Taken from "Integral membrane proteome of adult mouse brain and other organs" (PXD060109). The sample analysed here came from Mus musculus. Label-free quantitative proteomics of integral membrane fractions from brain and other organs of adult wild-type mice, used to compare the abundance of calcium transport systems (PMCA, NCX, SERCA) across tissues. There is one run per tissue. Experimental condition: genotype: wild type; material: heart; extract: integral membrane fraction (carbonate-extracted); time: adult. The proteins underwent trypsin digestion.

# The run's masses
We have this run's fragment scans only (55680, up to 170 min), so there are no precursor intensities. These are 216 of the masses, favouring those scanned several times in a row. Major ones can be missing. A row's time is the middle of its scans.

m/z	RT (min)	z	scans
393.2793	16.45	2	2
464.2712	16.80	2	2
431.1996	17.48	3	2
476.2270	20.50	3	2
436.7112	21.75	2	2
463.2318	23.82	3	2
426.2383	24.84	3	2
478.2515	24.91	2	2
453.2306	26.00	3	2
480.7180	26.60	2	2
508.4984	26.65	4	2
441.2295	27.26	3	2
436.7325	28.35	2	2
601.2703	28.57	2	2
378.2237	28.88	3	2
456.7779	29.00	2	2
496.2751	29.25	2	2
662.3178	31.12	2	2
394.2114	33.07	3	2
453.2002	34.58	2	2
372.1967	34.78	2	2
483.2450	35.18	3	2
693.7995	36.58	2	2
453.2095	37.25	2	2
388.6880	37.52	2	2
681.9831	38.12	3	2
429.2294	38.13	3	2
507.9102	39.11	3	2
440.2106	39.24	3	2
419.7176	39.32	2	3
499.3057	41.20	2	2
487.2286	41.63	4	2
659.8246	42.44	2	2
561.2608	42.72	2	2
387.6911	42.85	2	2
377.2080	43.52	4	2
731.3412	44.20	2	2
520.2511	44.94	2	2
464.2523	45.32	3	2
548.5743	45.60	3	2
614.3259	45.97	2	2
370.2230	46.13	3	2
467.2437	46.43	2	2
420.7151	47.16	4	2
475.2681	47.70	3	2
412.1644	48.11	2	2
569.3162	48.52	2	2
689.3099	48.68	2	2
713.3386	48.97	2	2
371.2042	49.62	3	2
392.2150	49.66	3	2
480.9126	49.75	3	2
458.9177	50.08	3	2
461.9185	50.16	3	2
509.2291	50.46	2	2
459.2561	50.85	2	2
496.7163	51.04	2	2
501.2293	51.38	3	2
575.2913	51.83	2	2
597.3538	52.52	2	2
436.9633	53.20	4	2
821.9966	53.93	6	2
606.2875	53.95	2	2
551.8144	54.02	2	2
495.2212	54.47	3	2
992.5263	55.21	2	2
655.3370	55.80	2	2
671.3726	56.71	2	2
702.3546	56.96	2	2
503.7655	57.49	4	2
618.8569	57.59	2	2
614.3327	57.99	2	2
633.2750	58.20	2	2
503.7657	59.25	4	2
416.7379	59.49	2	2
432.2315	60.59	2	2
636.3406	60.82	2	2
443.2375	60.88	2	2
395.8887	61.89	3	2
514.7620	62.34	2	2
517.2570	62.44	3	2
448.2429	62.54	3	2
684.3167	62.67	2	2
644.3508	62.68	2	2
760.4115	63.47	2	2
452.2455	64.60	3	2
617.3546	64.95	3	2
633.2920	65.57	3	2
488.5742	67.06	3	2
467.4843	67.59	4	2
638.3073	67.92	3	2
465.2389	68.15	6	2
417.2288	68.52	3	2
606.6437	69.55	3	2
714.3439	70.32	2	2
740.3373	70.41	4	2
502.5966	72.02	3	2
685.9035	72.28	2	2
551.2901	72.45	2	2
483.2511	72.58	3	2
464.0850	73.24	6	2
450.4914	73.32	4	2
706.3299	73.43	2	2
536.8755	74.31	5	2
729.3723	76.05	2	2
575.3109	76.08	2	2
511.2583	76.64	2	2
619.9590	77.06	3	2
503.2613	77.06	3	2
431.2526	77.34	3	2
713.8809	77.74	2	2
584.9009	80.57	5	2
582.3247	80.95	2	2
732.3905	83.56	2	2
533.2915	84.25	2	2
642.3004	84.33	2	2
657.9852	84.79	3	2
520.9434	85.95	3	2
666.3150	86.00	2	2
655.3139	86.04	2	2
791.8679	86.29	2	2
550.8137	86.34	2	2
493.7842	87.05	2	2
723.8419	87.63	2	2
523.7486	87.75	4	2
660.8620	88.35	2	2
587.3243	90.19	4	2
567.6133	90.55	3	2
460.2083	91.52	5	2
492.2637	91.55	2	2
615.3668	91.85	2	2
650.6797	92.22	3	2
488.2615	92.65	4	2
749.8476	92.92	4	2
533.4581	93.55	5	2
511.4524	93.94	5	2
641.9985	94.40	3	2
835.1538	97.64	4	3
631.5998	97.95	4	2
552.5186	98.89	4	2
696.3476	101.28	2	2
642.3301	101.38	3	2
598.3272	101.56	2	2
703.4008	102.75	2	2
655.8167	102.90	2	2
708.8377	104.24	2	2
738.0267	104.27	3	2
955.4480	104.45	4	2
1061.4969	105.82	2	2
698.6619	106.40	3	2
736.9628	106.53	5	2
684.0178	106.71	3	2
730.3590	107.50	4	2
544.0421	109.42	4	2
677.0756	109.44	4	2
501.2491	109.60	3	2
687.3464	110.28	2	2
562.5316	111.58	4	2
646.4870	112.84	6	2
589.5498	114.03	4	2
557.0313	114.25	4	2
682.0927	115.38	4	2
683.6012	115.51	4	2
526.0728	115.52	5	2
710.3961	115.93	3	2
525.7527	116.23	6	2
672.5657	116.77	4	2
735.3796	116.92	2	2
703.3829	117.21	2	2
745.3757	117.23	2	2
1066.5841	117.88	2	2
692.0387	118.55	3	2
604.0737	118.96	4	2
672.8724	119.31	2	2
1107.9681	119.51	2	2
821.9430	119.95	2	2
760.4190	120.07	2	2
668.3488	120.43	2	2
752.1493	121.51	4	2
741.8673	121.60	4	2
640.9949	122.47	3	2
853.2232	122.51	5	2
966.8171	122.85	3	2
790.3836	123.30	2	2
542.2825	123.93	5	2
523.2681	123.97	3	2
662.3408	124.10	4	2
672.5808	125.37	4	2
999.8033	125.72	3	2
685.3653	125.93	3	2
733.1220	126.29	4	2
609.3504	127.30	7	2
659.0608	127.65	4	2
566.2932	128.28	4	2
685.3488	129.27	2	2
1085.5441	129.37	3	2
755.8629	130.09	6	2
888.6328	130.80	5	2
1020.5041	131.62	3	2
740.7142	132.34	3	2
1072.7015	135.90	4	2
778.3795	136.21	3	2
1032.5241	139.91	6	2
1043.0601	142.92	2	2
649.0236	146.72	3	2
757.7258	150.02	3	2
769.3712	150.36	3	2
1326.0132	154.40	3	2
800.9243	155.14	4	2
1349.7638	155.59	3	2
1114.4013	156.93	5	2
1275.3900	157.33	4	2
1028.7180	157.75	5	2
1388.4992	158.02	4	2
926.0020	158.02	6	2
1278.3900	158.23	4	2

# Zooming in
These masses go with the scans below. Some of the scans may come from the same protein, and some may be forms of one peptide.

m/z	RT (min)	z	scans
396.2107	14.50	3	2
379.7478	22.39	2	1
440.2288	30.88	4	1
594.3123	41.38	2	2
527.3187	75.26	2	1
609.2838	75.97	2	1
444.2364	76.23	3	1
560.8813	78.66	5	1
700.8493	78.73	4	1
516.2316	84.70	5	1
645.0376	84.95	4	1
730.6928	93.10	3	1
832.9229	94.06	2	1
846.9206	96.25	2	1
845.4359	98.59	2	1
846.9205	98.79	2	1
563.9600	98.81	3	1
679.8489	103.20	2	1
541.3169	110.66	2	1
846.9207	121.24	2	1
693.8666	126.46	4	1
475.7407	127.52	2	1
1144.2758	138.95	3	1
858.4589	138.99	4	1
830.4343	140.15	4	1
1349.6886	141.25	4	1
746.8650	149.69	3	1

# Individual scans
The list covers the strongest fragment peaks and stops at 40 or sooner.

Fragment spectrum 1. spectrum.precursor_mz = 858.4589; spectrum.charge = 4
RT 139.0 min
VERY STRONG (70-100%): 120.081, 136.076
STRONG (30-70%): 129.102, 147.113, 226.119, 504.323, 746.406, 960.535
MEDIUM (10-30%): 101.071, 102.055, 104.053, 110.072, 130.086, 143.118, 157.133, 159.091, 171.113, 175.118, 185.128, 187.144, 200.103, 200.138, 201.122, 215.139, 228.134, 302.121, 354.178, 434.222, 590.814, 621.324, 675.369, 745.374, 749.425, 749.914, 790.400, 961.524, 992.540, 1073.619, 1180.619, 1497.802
Possible peptides:
  KLVYPPFFMGLGASVYYPQQAITIAQITGEK (very likely)
What each peak is:
  101.071 imm Q
  102.055 imm E
  104.053 imm M
  120.081 imm F
  129.102 y1-18
  130.086 y1-17
  136.076 imm Y
  143.118 internal-GL-28
  147.113 y1
  157.133 internal-AI-28
  171.113 internal-GL
  185.128 internal-AI
  187.144 internal-IT-28
  200.103 internal-QA
  215.139 internal-IT
  226.119 internal-PQ
  228.134 internal-GLG
  354.178 internal-PQQ
  434.222 y4
  504.323 b4
  590.814 b10^2
  675.369 y6
  746.406 y7
  749.425 y14^2
  960.535 y9
  1073.619 y10
  1180.619 b10
  1497.802 y14

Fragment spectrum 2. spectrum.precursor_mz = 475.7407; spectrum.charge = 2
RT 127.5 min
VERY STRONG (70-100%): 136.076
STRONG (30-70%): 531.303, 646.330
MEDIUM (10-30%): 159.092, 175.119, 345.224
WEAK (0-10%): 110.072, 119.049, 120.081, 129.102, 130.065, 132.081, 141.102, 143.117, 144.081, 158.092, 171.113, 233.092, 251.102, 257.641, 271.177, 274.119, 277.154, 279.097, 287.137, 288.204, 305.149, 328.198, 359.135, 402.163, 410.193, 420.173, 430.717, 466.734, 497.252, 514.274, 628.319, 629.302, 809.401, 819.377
Possible peptides:
  [Formyl]-LYDWGLR (very likely)
What each peak is:
  136.076 imm Y
  143.117 internal-GL-28
  158.092 y1-17
  159.092 imm W
  171.113 internal-GL
  175.119 y1
  251.102 internal-YD-28
  257.641 y4-17^2
  271.177 y2-17
  277.154 a2
  279.097 internal-YD
  287.137 b2-18
  288.204 y2
  305.149 b2
  328.198 y3-17
  345.224 y3
  359.135 internal-DWG
  402.163 b3-18
  420.173 b3
  466.734 parent-18^2
  514.274 y4-17
  531.303 y4
  628.319 y5-18
  629.302 y5-17
  646.330 y5

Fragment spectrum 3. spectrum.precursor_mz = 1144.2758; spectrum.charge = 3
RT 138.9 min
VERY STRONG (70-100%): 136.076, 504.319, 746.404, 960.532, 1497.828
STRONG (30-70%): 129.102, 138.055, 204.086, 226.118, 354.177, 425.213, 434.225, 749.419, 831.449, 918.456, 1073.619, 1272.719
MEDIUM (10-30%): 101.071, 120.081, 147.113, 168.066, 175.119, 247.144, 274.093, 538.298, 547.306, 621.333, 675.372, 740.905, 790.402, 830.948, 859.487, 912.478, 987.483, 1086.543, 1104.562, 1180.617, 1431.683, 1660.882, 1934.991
The same neutral mass as scan 1, at another charge and at about the same time. Shared peaks include that scan's y1, y4, y6, y7, y9, y10, y14 and y14^2.
Possible peptides:
  KLVYPPFFMGLGASVYYPQQAITIAQITGEK (very likely)
What each peak is:
  101.071 imm Q
  120.081 imm F
  129.102 y1-18
  136.076 imm Y
  147.113 y1
  226.118 internal-PQ
  354.177 internal-PQQ
  425.213 internal-PQQA
  434.225 y4
  504.319 b4
  538.298 internal-PQQAI
  547.306 y5
  675.372 y6
  740.905 y14-17^2
  746.404 y7
  749.419 y14^2
  830.948 y15^2
  831.449 y15^2 iso1
  859.487 y8
  912.478 y16^2
  960.532 y9
  1073.619 y10
  1180.617 b10
  1272.719 y12
  1497.828 y14
  1660.882 y15

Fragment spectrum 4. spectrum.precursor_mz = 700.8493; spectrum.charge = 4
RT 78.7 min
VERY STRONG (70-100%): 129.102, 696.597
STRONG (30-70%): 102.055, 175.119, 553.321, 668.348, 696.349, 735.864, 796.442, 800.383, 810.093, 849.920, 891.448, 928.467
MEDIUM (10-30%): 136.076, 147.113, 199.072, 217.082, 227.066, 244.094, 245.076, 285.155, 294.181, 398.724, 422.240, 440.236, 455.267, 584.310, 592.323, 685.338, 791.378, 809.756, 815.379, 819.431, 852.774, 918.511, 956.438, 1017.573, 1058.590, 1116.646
Possible peptides:
  EDESIRPFKVETSDEEIKDLHQR (near certain)
What each peak is:
  102.055 a1
  175.119 y1
  217.082 a2
  227.066 b2-18
  245.076 b2
  398.724 y6^2
  440.236 y3
  455.267 y7^2
  553.321 y4
  584.310 y9^2
  668.348 y5
  685.338 y11^2
  696.349 parent-18^4
  696.597 parent-17^4
  735.864 y12^2
  791.378 y13-18^2
  796.442 y6
  800.383 y13^2
  809.756 y20^3
  810.093 y20^3 iso1
  849.920 y14^2
  852.774 y21^3
  956.438 b8-18

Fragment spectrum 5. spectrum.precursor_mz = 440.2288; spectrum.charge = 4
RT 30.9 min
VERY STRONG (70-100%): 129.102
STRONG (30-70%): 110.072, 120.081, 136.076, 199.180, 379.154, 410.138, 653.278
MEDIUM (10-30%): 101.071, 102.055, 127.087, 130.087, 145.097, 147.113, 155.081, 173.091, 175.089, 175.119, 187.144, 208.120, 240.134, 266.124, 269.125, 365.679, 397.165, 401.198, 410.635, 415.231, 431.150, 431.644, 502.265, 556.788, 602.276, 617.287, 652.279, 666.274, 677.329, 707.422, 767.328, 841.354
Possible peptides:
  QNFQKPGNVKN[Deamidated]SPGNK (very likely)
What each peak is:
  101.071 a1
  120.081 imm F
  129.102 y1-18
  130.087 y1-17
  147.113 y1
  208.120 y4^2
  269.125 internal-PGN
  415.231 y4
  502.265 y5
  556.788 y11^2
  617.287 y6

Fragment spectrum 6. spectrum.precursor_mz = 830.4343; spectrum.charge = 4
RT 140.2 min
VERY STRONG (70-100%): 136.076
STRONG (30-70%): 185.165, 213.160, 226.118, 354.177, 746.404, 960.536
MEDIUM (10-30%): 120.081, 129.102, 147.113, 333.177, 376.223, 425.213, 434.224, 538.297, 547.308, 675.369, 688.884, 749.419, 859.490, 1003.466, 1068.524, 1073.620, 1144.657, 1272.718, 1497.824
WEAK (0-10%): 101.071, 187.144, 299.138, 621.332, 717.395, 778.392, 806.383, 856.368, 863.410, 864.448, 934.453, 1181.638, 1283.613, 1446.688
Against scan 3, this peptide measures about 112.10 Da lighter. The peaks in common include scan 3's y6, y7, y8, y9, y10, y12, y14 and y14^2. Shifted by that mass: scan 3's b10 to 1068.524 (b9 here).
Possible peptides:
  LVYPPFFM[Oxidation]GLGASVYYPQQAITIAQITGEK (near certain)
What each peak is:
  101.071 imm Q
  120.081 imm F
  129.102 y1-18
  136.076 imm Y
  147.113 y1
  185.165 a2
  213.160 b2
  226.118 internal-PQ
  333.177 y3
  354.177 internal-PQQ
  376.223 b3
  425.213 internal-PQQA
  434.224 y4
  538.297 internal-PQQAI
  547.308 y5
  675.369 y6
  717.395 b6
  746.404 y7
  749.419 y14^2
  859.490 y8
  960.536 y9
  1068.524 b9
  1073.620 y10
  1144.657 y11
  1272.718 y12
  1497.824 y14

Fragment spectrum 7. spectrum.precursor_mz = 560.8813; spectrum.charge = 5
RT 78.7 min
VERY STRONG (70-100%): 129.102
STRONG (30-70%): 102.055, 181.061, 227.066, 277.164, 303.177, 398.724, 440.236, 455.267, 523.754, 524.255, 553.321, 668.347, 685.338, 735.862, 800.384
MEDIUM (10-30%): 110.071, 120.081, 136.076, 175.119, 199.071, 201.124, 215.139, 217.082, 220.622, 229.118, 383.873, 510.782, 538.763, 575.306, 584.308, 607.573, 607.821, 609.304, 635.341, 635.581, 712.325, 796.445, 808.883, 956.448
Same neutral mass as scan 4, at another charge and at about the same time. The peaks in common include scan 4's y5, y6, y6^2, y7^2, y9^2, y11^2, y12^2 and y13^2.
Possible peptides:
  EDESIRPFKVETSDEEIKDLHQR (near certain)
What each peak is:
  102.055 a1
  110.071 imm H
  120.081 imm F
  175.119 y1
  201.124 internal-SI
  217.082 a2
  220.622 y3^2
  227.066 b2-18
  229.118 internal-VE
  277.164 y4^2
  303.177 y2
  398.724 y6^2
  440.236 y3
  455.267 y7^2
  510.782 y8-18^2
  553.321 y4
  575.306 y9-18^2
  584.308 y9^2
  668.347 y5
  685.338 y11^2
  712.325 b6-18
  735.862 y12^2
  796.445 y6
  800.384 y13^2
  808.883 b14-17^2
  956.448 b8-18

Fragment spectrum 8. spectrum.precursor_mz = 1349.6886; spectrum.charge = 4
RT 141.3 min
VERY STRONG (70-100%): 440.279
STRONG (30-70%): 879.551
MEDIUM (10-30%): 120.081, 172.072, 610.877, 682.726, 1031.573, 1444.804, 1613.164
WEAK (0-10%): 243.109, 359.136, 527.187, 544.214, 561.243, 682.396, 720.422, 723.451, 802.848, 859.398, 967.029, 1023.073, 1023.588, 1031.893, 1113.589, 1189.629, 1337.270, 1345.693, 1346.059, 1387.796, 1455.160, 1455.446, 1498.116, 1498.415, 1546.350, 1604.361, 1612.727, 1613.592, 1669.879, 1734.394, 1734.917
Possible peptides: unknown

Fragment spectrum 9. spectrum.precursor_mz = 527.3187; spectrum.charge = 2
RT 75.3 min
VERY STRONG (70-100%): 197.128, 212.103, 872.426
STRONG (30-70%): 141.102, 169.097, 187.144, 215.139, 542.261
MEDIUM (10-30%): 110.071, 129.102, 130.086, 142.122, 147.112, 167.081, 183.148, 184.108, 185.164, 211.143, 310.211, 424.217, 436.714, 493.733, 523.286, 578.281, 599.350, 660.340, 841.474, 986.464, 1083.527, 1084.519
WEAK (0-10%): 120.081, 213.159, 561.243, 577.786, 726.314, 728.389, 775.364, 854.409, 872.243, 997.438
Possible peptides:
  VLLEGPGGLAK (very likely)
What each peak is:
  129.102 y1-18
  130.086 y1-17
  147.112 y1
  185.164 a2
  213.159 b2
  599.350 y7
  728.389 y8
  841.474 y9

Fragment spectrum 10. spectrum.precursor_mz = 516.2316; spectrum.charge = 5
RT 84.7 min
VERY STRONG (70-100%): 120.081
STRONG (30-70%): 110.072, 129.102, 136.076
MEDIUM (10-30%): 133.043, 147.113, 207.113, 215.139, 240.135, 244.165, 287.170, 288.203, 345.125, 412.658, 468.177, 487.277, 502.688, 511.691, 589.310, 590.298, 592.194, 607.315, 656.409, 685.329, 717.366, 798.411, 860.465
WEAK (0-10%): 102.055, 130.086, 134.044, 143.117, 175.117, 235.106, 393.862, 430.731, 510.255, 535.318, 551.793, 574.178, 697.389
Possible peptides:
  [Formyl]-HHC[Carbamidomethyl]EPYTSFC[Carbamidomethyl]QEIYSHTKPK (toss-up)
What each peak is:
  102.055 imm E
  110.072 imm H
  120.081 imm F
  129.102 y1-18
  130.086 y1-17
  133.043 imm C(cam)
  136.076 imm Y
  147.113 y1
  207.113 internal-SF-28
  235.106 internal-SF
  244.165 y2
  345.125 b5^2
  430.731 y7^2
  468.177 b7-18^2
  487.277 y8^2
  511.691 b8-18^2
  551.793 y9^2
  574.178 b4-18
  592.194 b4
  607.315 y10-17^2
  697.389 y6
  860.465 y7

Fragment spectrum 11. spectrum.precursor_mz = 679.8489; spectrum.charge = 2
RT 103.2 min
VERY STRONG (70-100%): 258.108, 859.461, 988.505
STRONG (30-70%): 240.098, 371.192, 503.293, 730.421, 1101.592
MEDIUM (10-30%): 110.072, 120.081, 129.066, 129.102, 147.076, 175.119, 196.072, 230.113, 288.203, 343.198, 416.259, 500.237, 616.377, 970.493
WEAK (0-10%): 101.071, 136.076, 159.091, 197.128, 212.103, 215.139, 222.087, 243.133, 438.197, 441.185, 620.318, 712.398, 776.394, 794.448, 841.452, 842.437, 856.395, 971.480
Possible peptides:
  [Formyl]-TQLEENISQLR (very likely)
What each peak is:
  101.071 imm Q
  175.119 y1
  215.139 internal-LE-28
  230.113 a2
  240.098 b2-18
  243.133 internal-LE
  258.108 b2
  288.203 y2
  343.198 a3
  371.192 b3
  416.259 y3
  500.237 b4
  503.293 y4
  616.377 y5
  730.421 y6
  841.452 y7-18
  842.437 y7-17
  859.461 y7
  970.493 y8-18
  971.480 y8-17
  988.505 y8
  1101.592 y9

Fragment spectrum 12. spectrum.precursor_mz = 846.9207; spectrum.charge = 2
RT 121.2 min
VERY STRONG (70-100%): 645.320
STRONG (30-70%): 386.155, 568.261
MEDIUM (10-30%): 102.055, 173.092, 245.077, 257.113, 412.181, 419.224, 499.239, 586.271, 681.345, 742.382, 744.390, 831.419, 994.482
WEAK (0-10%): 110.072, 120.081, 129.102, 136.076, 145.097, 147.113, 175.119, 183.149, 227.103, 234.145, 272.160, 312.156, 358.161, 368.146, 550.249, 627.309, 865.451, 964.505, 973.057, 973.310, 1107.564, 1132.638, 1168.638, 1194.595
Possible peptides:
  [Formyl]-IDELSLYSVPEGQSK (very likely)
What each peak is:
  102.055 imm E
  129.102 y1-18
  136.076 imm Y
  147.113 y1
  227.103 internal-PE
  234.145 y2
  245.077 internal-DE
  257.113 b2
  358.161 a3
  368.146 b3-18
  386.155 b3
  412.181 internal-PEGQ
  419.224 y4
  499.239 b4
  568.261 b5-18
  586.271 b5
  627.309 y6-18
  645.320 y6
  681.345 b6-18
  744.390 y7
  831.419 y8
  994.482 y9
  1107.564 y10
  1194.595 y11

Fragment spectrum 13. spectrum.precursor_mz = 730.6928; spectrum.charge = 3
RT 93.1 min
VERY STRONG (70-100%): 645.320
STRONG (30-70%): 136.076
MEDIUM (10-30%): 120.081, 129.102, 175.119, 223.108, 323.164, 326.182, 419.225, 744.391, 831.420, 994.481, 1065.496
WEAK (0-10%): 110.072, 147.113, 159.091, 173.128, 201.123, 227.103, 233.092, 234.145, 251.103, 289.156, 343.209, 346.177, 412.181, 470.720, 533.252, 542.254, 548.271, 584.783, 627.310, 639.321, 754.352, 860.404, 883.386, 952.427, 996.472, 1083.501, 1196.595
Compared with scan 12, the neutral mass is about 497.23 Da heavier. Recurring here: that scan's y1, y2, y4, y6, y7, y8 and y9. Moved by the same mass: scan 12's b3 to 883.386 (b7 here), b4 to 996.472 (b8 here), b5 to 1083.501 (b9 here).
Possible peptides:
  SYM[Oxidation]KIDELSLYSVPEGQSK (near certain)
What each peak is:
  129.102 y1-18
  136.076 imm Y
  147.113 y1
  173.128 internal-LS-28
  201.123 internal-LS
  223.108 a2
  227.103 internal-PE
  233.092 b2-18
  234.145 y2
  251.103 b2
  323.164 y6^2
  412.181 internal-PEGQ
  419.225 y4
  533.252 b9-18^2
  542.254 b9^2
  548.271 y5
  627.310 y6-18
  639.321 b5
  645.320 y6
  744.391 y7
  831.420 y8
  883.386 b7
  994.481 y9
  996.472 b8
  1065.496 b9-18
  1083.501 b9
  1196.595 b10

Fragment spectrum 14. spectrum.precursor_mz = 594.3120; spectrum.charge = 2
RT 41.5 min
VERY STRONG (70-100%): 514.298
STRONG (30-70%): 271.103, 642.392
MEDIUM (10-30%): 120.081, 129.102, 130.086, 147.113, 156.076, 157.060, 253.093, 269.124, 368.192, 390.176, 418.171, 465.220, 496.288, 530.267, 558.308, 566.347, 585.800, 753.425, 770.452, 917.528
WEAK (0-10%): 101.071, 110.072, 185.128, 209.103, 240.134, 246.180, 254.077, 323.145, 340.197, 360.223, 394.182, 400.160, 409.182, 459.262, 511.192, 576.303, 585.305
Possible peptides:
  [Formyl]-QNFQKPGNVK (very likely)
What each peak is:
  101.071 imm Q
  120.081 imm F
  129.102 y1-18
  130.086 y1-17
  147.113 y1
  157.060 b1
  246.180 y2
  253.093 b2-18
  254.077 b2-17
  269.124 internal-PGN
  271.103 b2
  360.223 y3
  368.192 internal-PGNV
  390.176 a3
  400.160 b3-18
  418.171 b3
  459.262 y8^2
  514.298 y5
  585.305 parent-18^2
  585.800 parent-17^2
  642.392 y6
  753.425 y7-17
  770.452 y7

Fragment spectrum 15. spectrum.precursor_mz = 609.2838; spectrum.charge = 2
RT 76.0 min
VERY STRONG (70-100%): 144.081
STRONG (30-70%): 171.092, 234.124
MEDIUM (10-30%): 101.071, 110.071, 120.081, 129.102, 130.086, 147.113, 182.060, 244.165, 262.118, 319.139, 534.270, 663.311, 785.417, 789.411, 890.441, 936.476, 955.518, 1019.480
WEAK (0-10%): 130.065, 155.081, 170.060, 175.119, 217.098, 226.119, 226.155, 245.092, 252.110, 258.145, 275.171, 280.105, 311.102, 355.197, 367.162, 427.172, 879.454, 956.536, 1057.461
Possible peptides:
  [Formyl]-GGHFAAFEEPK (long shot)
What each peak is:
  110.071 imm H
  120.081 imm F
  129.102 y1-18
  130.086 y1-17
  147.113 y1
  226.155 y2-18
  244.165 y2
  252.110 a3
  280.105 b3
  355.197 y3-18
  427.172 b4

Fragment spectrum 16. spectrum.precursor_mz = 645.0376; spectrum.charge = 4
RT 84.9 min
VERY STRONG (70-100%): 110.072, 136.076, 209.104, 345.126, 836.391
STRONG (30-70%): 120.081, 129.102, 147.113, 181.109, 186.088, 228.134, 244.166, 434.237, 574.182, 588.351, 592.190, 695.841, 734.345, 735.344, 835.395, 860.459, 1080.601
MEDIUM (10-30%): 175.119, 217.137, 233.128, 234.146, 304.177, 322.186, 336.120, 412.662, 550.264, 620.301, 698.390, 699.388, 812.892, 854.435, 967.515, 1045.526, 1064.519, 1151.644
Possible peptides:
  [Formyl]-HHC[Carbamidomethyl]EPYTSFC[Carbamidomethyl]QEIYSHTKPK (toss-up)
What each peak is:
  110.072 imm H
  120.081 imm F
  129.102 y1-18
  136.076 imm Y
  147.113 y1
  244.166 y2
  336.120 b5-18^2
  345.126 b5^2
  574.182 b4-18
  592.190 b4
  695.841 y11^2
  812.892 y13^2
  860.459 y7

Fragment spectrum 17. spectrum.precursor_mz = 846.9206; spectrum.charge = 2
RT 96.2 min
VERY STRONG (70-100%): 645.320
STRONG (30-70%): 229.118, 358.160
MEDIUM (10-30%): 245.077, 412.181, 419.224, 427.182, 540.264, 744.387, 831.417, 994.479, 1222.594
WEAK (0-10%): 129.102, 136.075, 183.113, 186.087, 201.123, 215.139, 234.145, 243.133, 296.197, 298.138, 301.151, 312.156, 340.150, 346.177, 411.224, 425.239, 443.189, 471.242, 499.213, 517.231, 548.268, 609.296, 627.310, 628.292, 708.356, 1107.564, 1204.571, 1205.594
Same precursor as scan 12, but 25 min earlier. A modification may sit on another residue here, which would move the fragments between the two sites. The peaks in common include scan 12's y2, y4, y6, y7, y8, y9 and y10.
Possible peptides:
  IDELS[Formyl]LYSVPEGQSK (very likely)
What each peak is:
  129.102 y1-18
  136.075 imm Y
  186.087 internal-GQ
  201.123 a2
  215.139 internal-EL-28
  229.118 b2
  234.145 y2
  243.133 internal-EL
  245.077 internal-DE
  340.150 b3-18
  358.160 b3
  412.181 internal-PEGQ
  419.224 y4
  471.242 b4
  499.213 internal-PEGQS
  548.268 y5
  627.310 y6-18
  628.292 y6-17
  645.320 y6
  744.387 y7
  831.417 y8
  994.479 y9
  1107.564 y10
  1204.571 y11-18
  1222.594 y11

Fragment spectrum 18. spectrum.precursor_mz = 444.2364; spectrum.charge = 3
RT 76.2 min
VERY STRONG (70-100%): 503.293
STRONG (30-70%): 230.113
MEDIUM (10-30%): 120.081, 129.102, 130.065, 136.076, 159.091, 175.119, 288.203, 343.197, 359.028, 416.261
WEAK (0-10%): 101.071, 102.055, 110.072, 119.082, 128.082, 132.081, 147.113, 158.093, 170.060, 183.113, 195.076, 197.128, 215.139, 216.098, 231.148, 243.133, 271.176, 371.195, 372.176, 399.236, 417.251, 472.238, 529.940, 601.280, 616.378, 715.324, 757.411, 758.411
Against scan 11, the neutral mass is about 28.00 Da lighter. Shared peaks include that scan's y1, y2, y3, y4 and y5. Shifted by that mass: that scan's b2 to 230.113, b3 to 343.197, b4 to 472.238.
Possible peptides:
  TQLEENISQLR (near certain)
What each peak is:
  101.071 imm Q
  102.055 imm E
  158.093 y1-17
  175.119 y1
  215.139 internal-LE-28
  216.098 internal-SQ
  230.113 b2
  243.133 internal-LE
  271.176 y2-17
  288.203 y2
  343.197 b3
  371.195 internal-QLE
  372.176 internal-LEE
  399.236 y3-17
  416.261 y3
  472.238 b4
  503.293 y4
  601.280 b5
  616.378 y5
  715.324 b6

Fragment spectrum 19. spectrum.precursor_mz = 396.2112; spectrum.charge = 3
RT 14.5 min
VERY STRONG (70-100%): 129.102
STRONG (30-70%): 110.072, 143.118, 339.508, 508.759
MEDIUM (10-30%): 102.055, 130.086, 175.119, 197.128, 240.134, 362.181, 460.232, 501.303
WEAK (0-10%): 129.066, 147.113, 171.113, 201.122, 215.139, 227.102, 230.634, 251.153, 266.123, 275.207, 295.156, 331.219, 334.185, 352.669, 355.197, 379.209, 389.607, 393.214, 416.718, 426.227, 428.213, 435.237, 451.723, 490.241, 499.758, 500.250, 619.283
Possible peptides:
  AVPSKN[Deamidated]EERR (near certain)
What each peak is:
  102.055 imm E
  143.118 a2
  171.113 b2
  175.119 y1
  230.634 y3^2
  295.156 y4^2
  331.219 y2
  339.508 y8^3
  352.669 y5^2
  355.197 b4
  416.718 y6^2
  428.213 internal-PSKN[Deamidated]
  451.723 y7-17^2
  460.232 y7^2
  499.758 y8-18^2
  500.250 y8-17^2
  508.759 y8^2

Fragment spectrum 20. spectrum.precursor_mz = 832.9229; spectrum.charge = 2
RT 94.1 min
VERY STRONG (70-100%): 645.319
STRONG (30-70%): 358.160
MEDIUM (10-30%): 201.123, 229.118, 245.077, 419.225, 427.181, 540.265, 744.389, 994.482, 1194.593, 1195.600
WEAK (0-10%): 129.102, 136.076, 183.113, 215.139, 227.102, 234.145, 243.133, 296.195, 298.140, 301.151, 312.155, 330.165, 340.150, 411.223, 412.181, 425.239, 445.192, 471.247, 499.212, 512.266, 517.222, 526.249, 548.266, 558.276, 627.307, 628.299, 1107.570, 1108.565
Compared with scan 17, this peptide measures about 28.00 Da lighter. The peaks in common include scan 17's b4, y2, y4, y5, y6, y7, y9 and y10. Shifted by that mass: that scan's y11 to 1194.593.
Possible peptides:
  IDELSLYSVPEGQSK (near certain)
What each peak is:
  129.102 y1-18
  136.076 imm Y
  201.123 a2
  215.139 internal-EL-28
  227.102 internal-PE
  229.118 b2
  234.145 y2
  243.133 internal-EL
  245.077 internal-DE
  330.165 a3
  340.150 b3-18
  358.160 b3
  412.181 internal-PEGQ
  419.225 y4
  445.192 internal-DELS
  471.247 b4
  499.212 internal-PEGQS
  540.265 b5-18
  548.266 y5
  558.276 b5
  627.307 y6-18
  628.299 y6-17
  645.319 y6
  744.389 y7
  994.482 y9
  1107.570 y10
  1108.565 y10 iso1
  1194.593 y11
  1195.600 y11 iso1

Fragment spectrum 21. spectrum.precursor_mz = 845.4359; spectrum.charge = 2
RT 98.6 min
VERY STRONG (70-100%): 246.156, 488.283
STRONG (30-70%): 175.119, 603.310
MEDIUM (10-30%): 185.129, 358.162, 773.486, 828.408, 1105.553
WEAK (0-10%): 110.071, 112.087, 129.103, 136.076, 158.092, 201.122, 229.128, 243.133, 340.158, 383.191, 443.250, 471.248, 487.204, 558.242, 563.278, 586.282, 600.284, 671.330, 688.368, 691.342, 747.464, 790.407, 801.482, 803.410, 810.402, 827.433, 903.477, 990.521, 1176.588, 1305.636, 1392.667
Possible peptides:
  LALSEADSLVQSDVSR (near certain)
What each peak is:
  112.087 imm R-17
  158.092 y1-17
  175.119 y1
  185.129 b2
  443.250 y8-18^2
  563.278 y5
  691.342 y6
  790.407 y7
  990.521 y9
  1105.553 y10
  1176.588 y11
  1305.636 y12
  1392.667 y13

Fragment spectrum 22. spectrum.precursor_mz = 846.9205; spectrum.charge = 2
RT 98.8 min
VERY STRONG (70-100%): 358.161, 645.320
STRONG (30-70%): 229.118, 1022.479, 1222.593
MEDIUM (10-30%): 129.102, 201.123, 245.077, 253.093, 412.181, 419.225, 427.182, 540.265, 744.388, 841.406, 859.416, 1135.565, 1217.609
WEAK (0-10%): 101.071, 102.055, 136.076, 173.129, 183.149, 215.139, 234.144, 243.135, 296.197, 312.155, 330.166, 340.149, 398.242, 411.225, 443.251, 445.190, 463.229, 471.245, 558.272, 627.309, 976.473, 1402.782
The same precursor as scan 17, but 3 min later. A modification may sit on another residue here, which would move the fragments between the two sites. The peaks in common include scan 17's b2, b3, b4, y2, y4, y6, y7 and y11.
Possible peptides:
  IDELSLYS[Formyl]VPEGQSK (very likely)
What each peak is:
  101.071 imm Q
  102.055 imm E
  129.102 y1-18
  136.076 imm Y
  201.123 a2
  215.139 internal-EL-28
  229.118 b2
  234.144 y2
  243.135 internal-EL
  245.077 internal-DE
  312.155 internal-S[Formyl]VP
  330.166 a3
  340.149 b3-18
  358.161 b3
  412.181 internal-PEGQ
  419.225 y4
  443.251 a4
  445.190 internal-DELS
  471.245 b4
  540.265 b5-18
  558.272 b5
  627.309 y6-18
  645.320 y6
  744.388 y7
  841.406 y8-18
  859.416 y8
  1022.479 y9
  1135.565 y10
  1222.593 y11

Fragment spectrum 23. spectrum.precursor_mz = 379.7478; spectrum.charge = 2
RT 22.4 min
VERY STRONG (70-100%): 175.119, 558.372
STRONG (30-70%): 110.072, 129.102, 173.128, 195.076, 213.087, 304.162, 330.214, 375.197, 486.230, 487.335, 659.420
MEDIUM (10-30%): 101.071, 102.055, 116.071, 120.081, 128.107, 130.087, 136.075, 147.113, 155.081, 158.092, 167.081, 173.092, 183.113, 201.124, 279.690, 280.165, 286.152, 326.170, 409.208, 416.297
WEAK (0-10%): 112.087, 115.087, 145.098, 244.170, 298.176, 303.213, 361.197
Possible peptides:
  VTAALKR (near certain)
What each peak is:
  112.087 imm R-17
  145.098 internal-TA-28
  155.081 internal-TA-18
  158.092 y1-17
  173.092 internal-TA
  173.128 a2
  175.119 y1
  183.113 b2-18
  201.124 b2
  244.170 y4^2
  279.690 y5^2
  303.213 y2
  330.214 y6^2
  416.297 y3
  487.335 y4
  558.372 y5
  659.420 y6

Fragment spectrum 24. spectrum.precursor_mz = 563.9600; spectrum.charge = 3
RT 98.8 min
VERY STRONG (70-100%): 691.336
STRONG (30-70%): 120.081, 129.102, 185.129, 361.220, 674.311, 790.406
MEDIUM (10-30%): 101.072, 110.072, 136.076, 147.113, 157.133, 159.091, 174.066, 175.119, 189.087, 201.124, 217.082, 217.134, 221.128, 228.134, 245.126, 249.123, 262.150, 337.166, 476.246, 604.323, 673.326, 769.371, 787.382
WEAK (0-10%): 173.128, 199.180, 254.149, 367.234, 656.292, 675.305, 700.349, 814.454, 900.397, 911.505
Same neutral mass as scan 21, at another charge and at about the same time. Shared peaks include scan 21's b2, y1, y6 and y7.
Possible peptides:
  LALSEADSLVQSDVSR (near certain)
What each peak is:
  101.072 imm Q
  157.133 a2
  173.128 internal-LS-28
  175.119 y1
  185.129 b2
  189.087 internal-SE-28
  201.124 internal-LS
  217.082 internal-SE
  228.134 internal-VQ
  245.126 y2-17
  262.150 y2
  337.166 y6-18^2
  361.220 y3
  367.234 b4-18
  476.246 y4
  673.326 y6-18
  674.311 y6-17
  691.336 y6
  700.349 b7
  769.371 b8-18
  787.382 b8
  790.406 y7

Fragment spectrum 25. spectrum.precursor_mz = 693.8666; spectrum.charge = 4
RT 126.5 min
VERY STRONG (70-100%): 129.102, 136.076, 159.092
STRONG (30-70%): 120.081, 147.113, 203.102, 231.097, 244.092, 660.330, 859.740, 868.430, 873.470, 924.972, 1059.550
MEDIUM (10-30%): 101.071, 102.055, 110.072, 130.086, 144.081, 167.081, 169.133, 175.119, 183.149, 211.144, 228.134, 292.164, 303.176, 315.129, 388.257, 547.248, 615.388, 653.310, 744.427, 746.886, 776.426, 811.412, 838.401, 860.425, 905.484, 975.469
Possible peptides:
  YKPIILTDDQVDQALWEEQVLQK (very likely)
What each peak is:
  101.071 imm Q
  102.055 imm E
  129.102 y1-18
  130.086 y1-17
  136.076 imm Y
  147.113 y1
  159.092 imm W
  292.164 b2
  315.129 internal-DQA
  388.257 y3
  615.388 b5
  744.427 y6
  873.470 y7
  1059.550 y8

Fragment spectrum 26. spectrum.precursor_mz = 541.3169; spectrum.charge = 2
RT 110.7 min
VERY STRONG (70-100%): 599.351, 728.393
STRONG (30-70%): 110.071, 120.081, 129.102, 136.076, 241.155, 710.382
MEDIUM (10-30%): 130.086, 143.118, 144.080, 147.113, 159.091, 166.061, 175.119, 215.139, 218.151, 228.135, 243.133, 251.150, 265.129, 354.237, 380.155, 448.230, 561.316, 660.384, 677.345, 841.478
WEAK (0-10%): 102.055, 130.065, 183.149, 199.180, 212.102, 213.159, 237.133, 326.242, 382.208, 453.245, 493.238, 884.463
Relative to scan 9, this peptide measures about 28.00 Da heavier. Recurring here: scan 9's y1, y7, y8 and y9. Shifted by that mass: scan 9's b2 to 241.155.
Possible peptides:
  [Formyl]-VLLEGPGGLAK (very likely)
What each peak is:
  102.055 imm E
  129.102 y1-18
  130.086 y1-17
  147.113 y1
  212.102 internal-GPG
  213.159 a2
  215.139 internal-LE-28
  218.151 y2
  228.135 internal-GGL
  241.155 b2
  243.133 internal-LE
  326.242 a3
  354.237 b3
  599.351 y7
  710.382 y8-18
  728.393 y8
  841.478 y9

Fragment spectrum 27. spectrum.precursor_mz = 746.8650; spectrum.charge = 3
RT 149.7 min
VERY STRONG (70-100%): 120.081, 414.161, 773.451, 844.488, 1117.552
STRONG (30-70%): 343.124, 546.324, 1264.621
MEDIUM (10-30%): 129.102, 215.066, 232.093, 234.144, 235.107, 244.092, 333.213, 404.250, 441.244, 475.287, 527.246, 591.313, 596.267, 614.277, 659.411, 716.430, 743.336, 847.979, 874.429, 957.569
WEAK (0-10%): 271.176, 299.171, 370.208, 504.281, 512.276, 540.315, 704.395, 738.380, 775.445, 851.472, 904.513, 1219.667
Possible peptides: not identified

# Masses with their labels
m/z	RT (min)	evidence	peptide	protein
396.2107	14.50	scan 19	AVPSKN[Deamidated]EERR	Asph
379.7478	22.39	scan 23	VTAALKR	Timm29
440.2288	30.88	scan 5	QNFQKPGNVKN[Deamidated]SPGNK	Apoo
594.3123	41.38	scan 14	[Formyl]-QNFQKPGNVK	Apoo
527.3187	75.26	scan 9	VLLEGPGGLAK	Asph
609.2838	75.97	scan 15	[Formyl]-GGHFAAFEEPK (only a guess)	Ephx1, if the peptide is right
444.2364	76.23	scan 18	TQLEENISQLR	Apoo
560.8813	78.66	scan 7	EDESIRPFKVETSDEEIKDLHQR	Ephx1
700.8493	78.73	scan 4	EDESIRPFKVETSDEEIKDLHQR	Ephx1
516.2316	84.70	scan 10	[Formyl]-HHC[Carbamidomethyl]EPYTSFC[Carbamidomethyl]QEIYSHTKPK (only a guess)	Apoo, if the peptide is right
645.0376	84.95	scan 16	[Formyl]-HHC[Carbamidomethyl]EPYTSFC[Carbamidomethyl]QEIYSHTKPK (only a guess)	Apoo, if the peptide is right
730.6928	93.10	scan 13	SYM[Oxidation]KIDELSLYSVPEGQSK	Apoo
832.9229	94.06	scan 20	IDELSLYSVPEGQSK	Apoo
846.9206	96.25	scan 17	IDELS[Formyl]LYSVPEGQSK	Apoo
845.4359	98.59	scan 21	LALSEADSLVQSDVSR	Timm29
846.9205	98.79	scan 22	IDELSLYS[Formyl]VPEGQSK	Apoo
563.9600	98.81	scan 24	LALSEADSLVQSDVSR	Timm29
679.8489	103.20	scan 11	[Formyl]-TQLEENISQLR	Apoo
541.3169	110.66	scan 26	[Formyl]-VLLEGPGGLAK	Asph
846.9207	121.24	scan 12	[Formyl]-IDELSLYSVPEGQSK	Apoo
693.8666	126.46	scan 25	YKPIILTDDQVDQALWEEQVLQK	Timm29
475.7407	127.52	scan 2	[Formyl]-LYDWGLR	Apoo
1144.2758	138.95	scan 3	KLVYPPFFMGLGASVYYPQQAITIAQITGEK	Apoo
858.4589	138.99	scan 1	KLVYPPFFMGLGASVYYPQQAITIAQITGEK	Apoo
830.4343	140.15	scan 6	LVYPPFFM[Oxidation]GLGASVYYPQQAITIAQITGEK	Apoo
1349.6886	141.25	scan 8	no label	-
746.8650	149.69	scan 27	no label	-

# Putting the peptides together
- Scans 1, 2, 3, 5, 6, 11, 12, 13, 14, 17, 18, 20 and 22: 8 peptides of MICOS complex subunit Mic26 (Apoo, Q9DCZ4). These scans cover residues 33-51, 58-68, 135-172 and 183-198 of its 198 residues. Scans 10 and 16 may belong here too.
- Scans 9, 19 and 26: 2 peptides of Aspartate-beta-hydroxylase (Asph, A2AL78). These scans cover residues 114-124 and 146-155 of its 245 residues.
- Scans 21, 23, 24 and 25: 3 peptides of Mitochondrial import inner membrane translocase subunit Tim29 (Timm29, Q8BGX2). These scans cover residues 2-8, 223-245 and 251-266 of its 266 residues.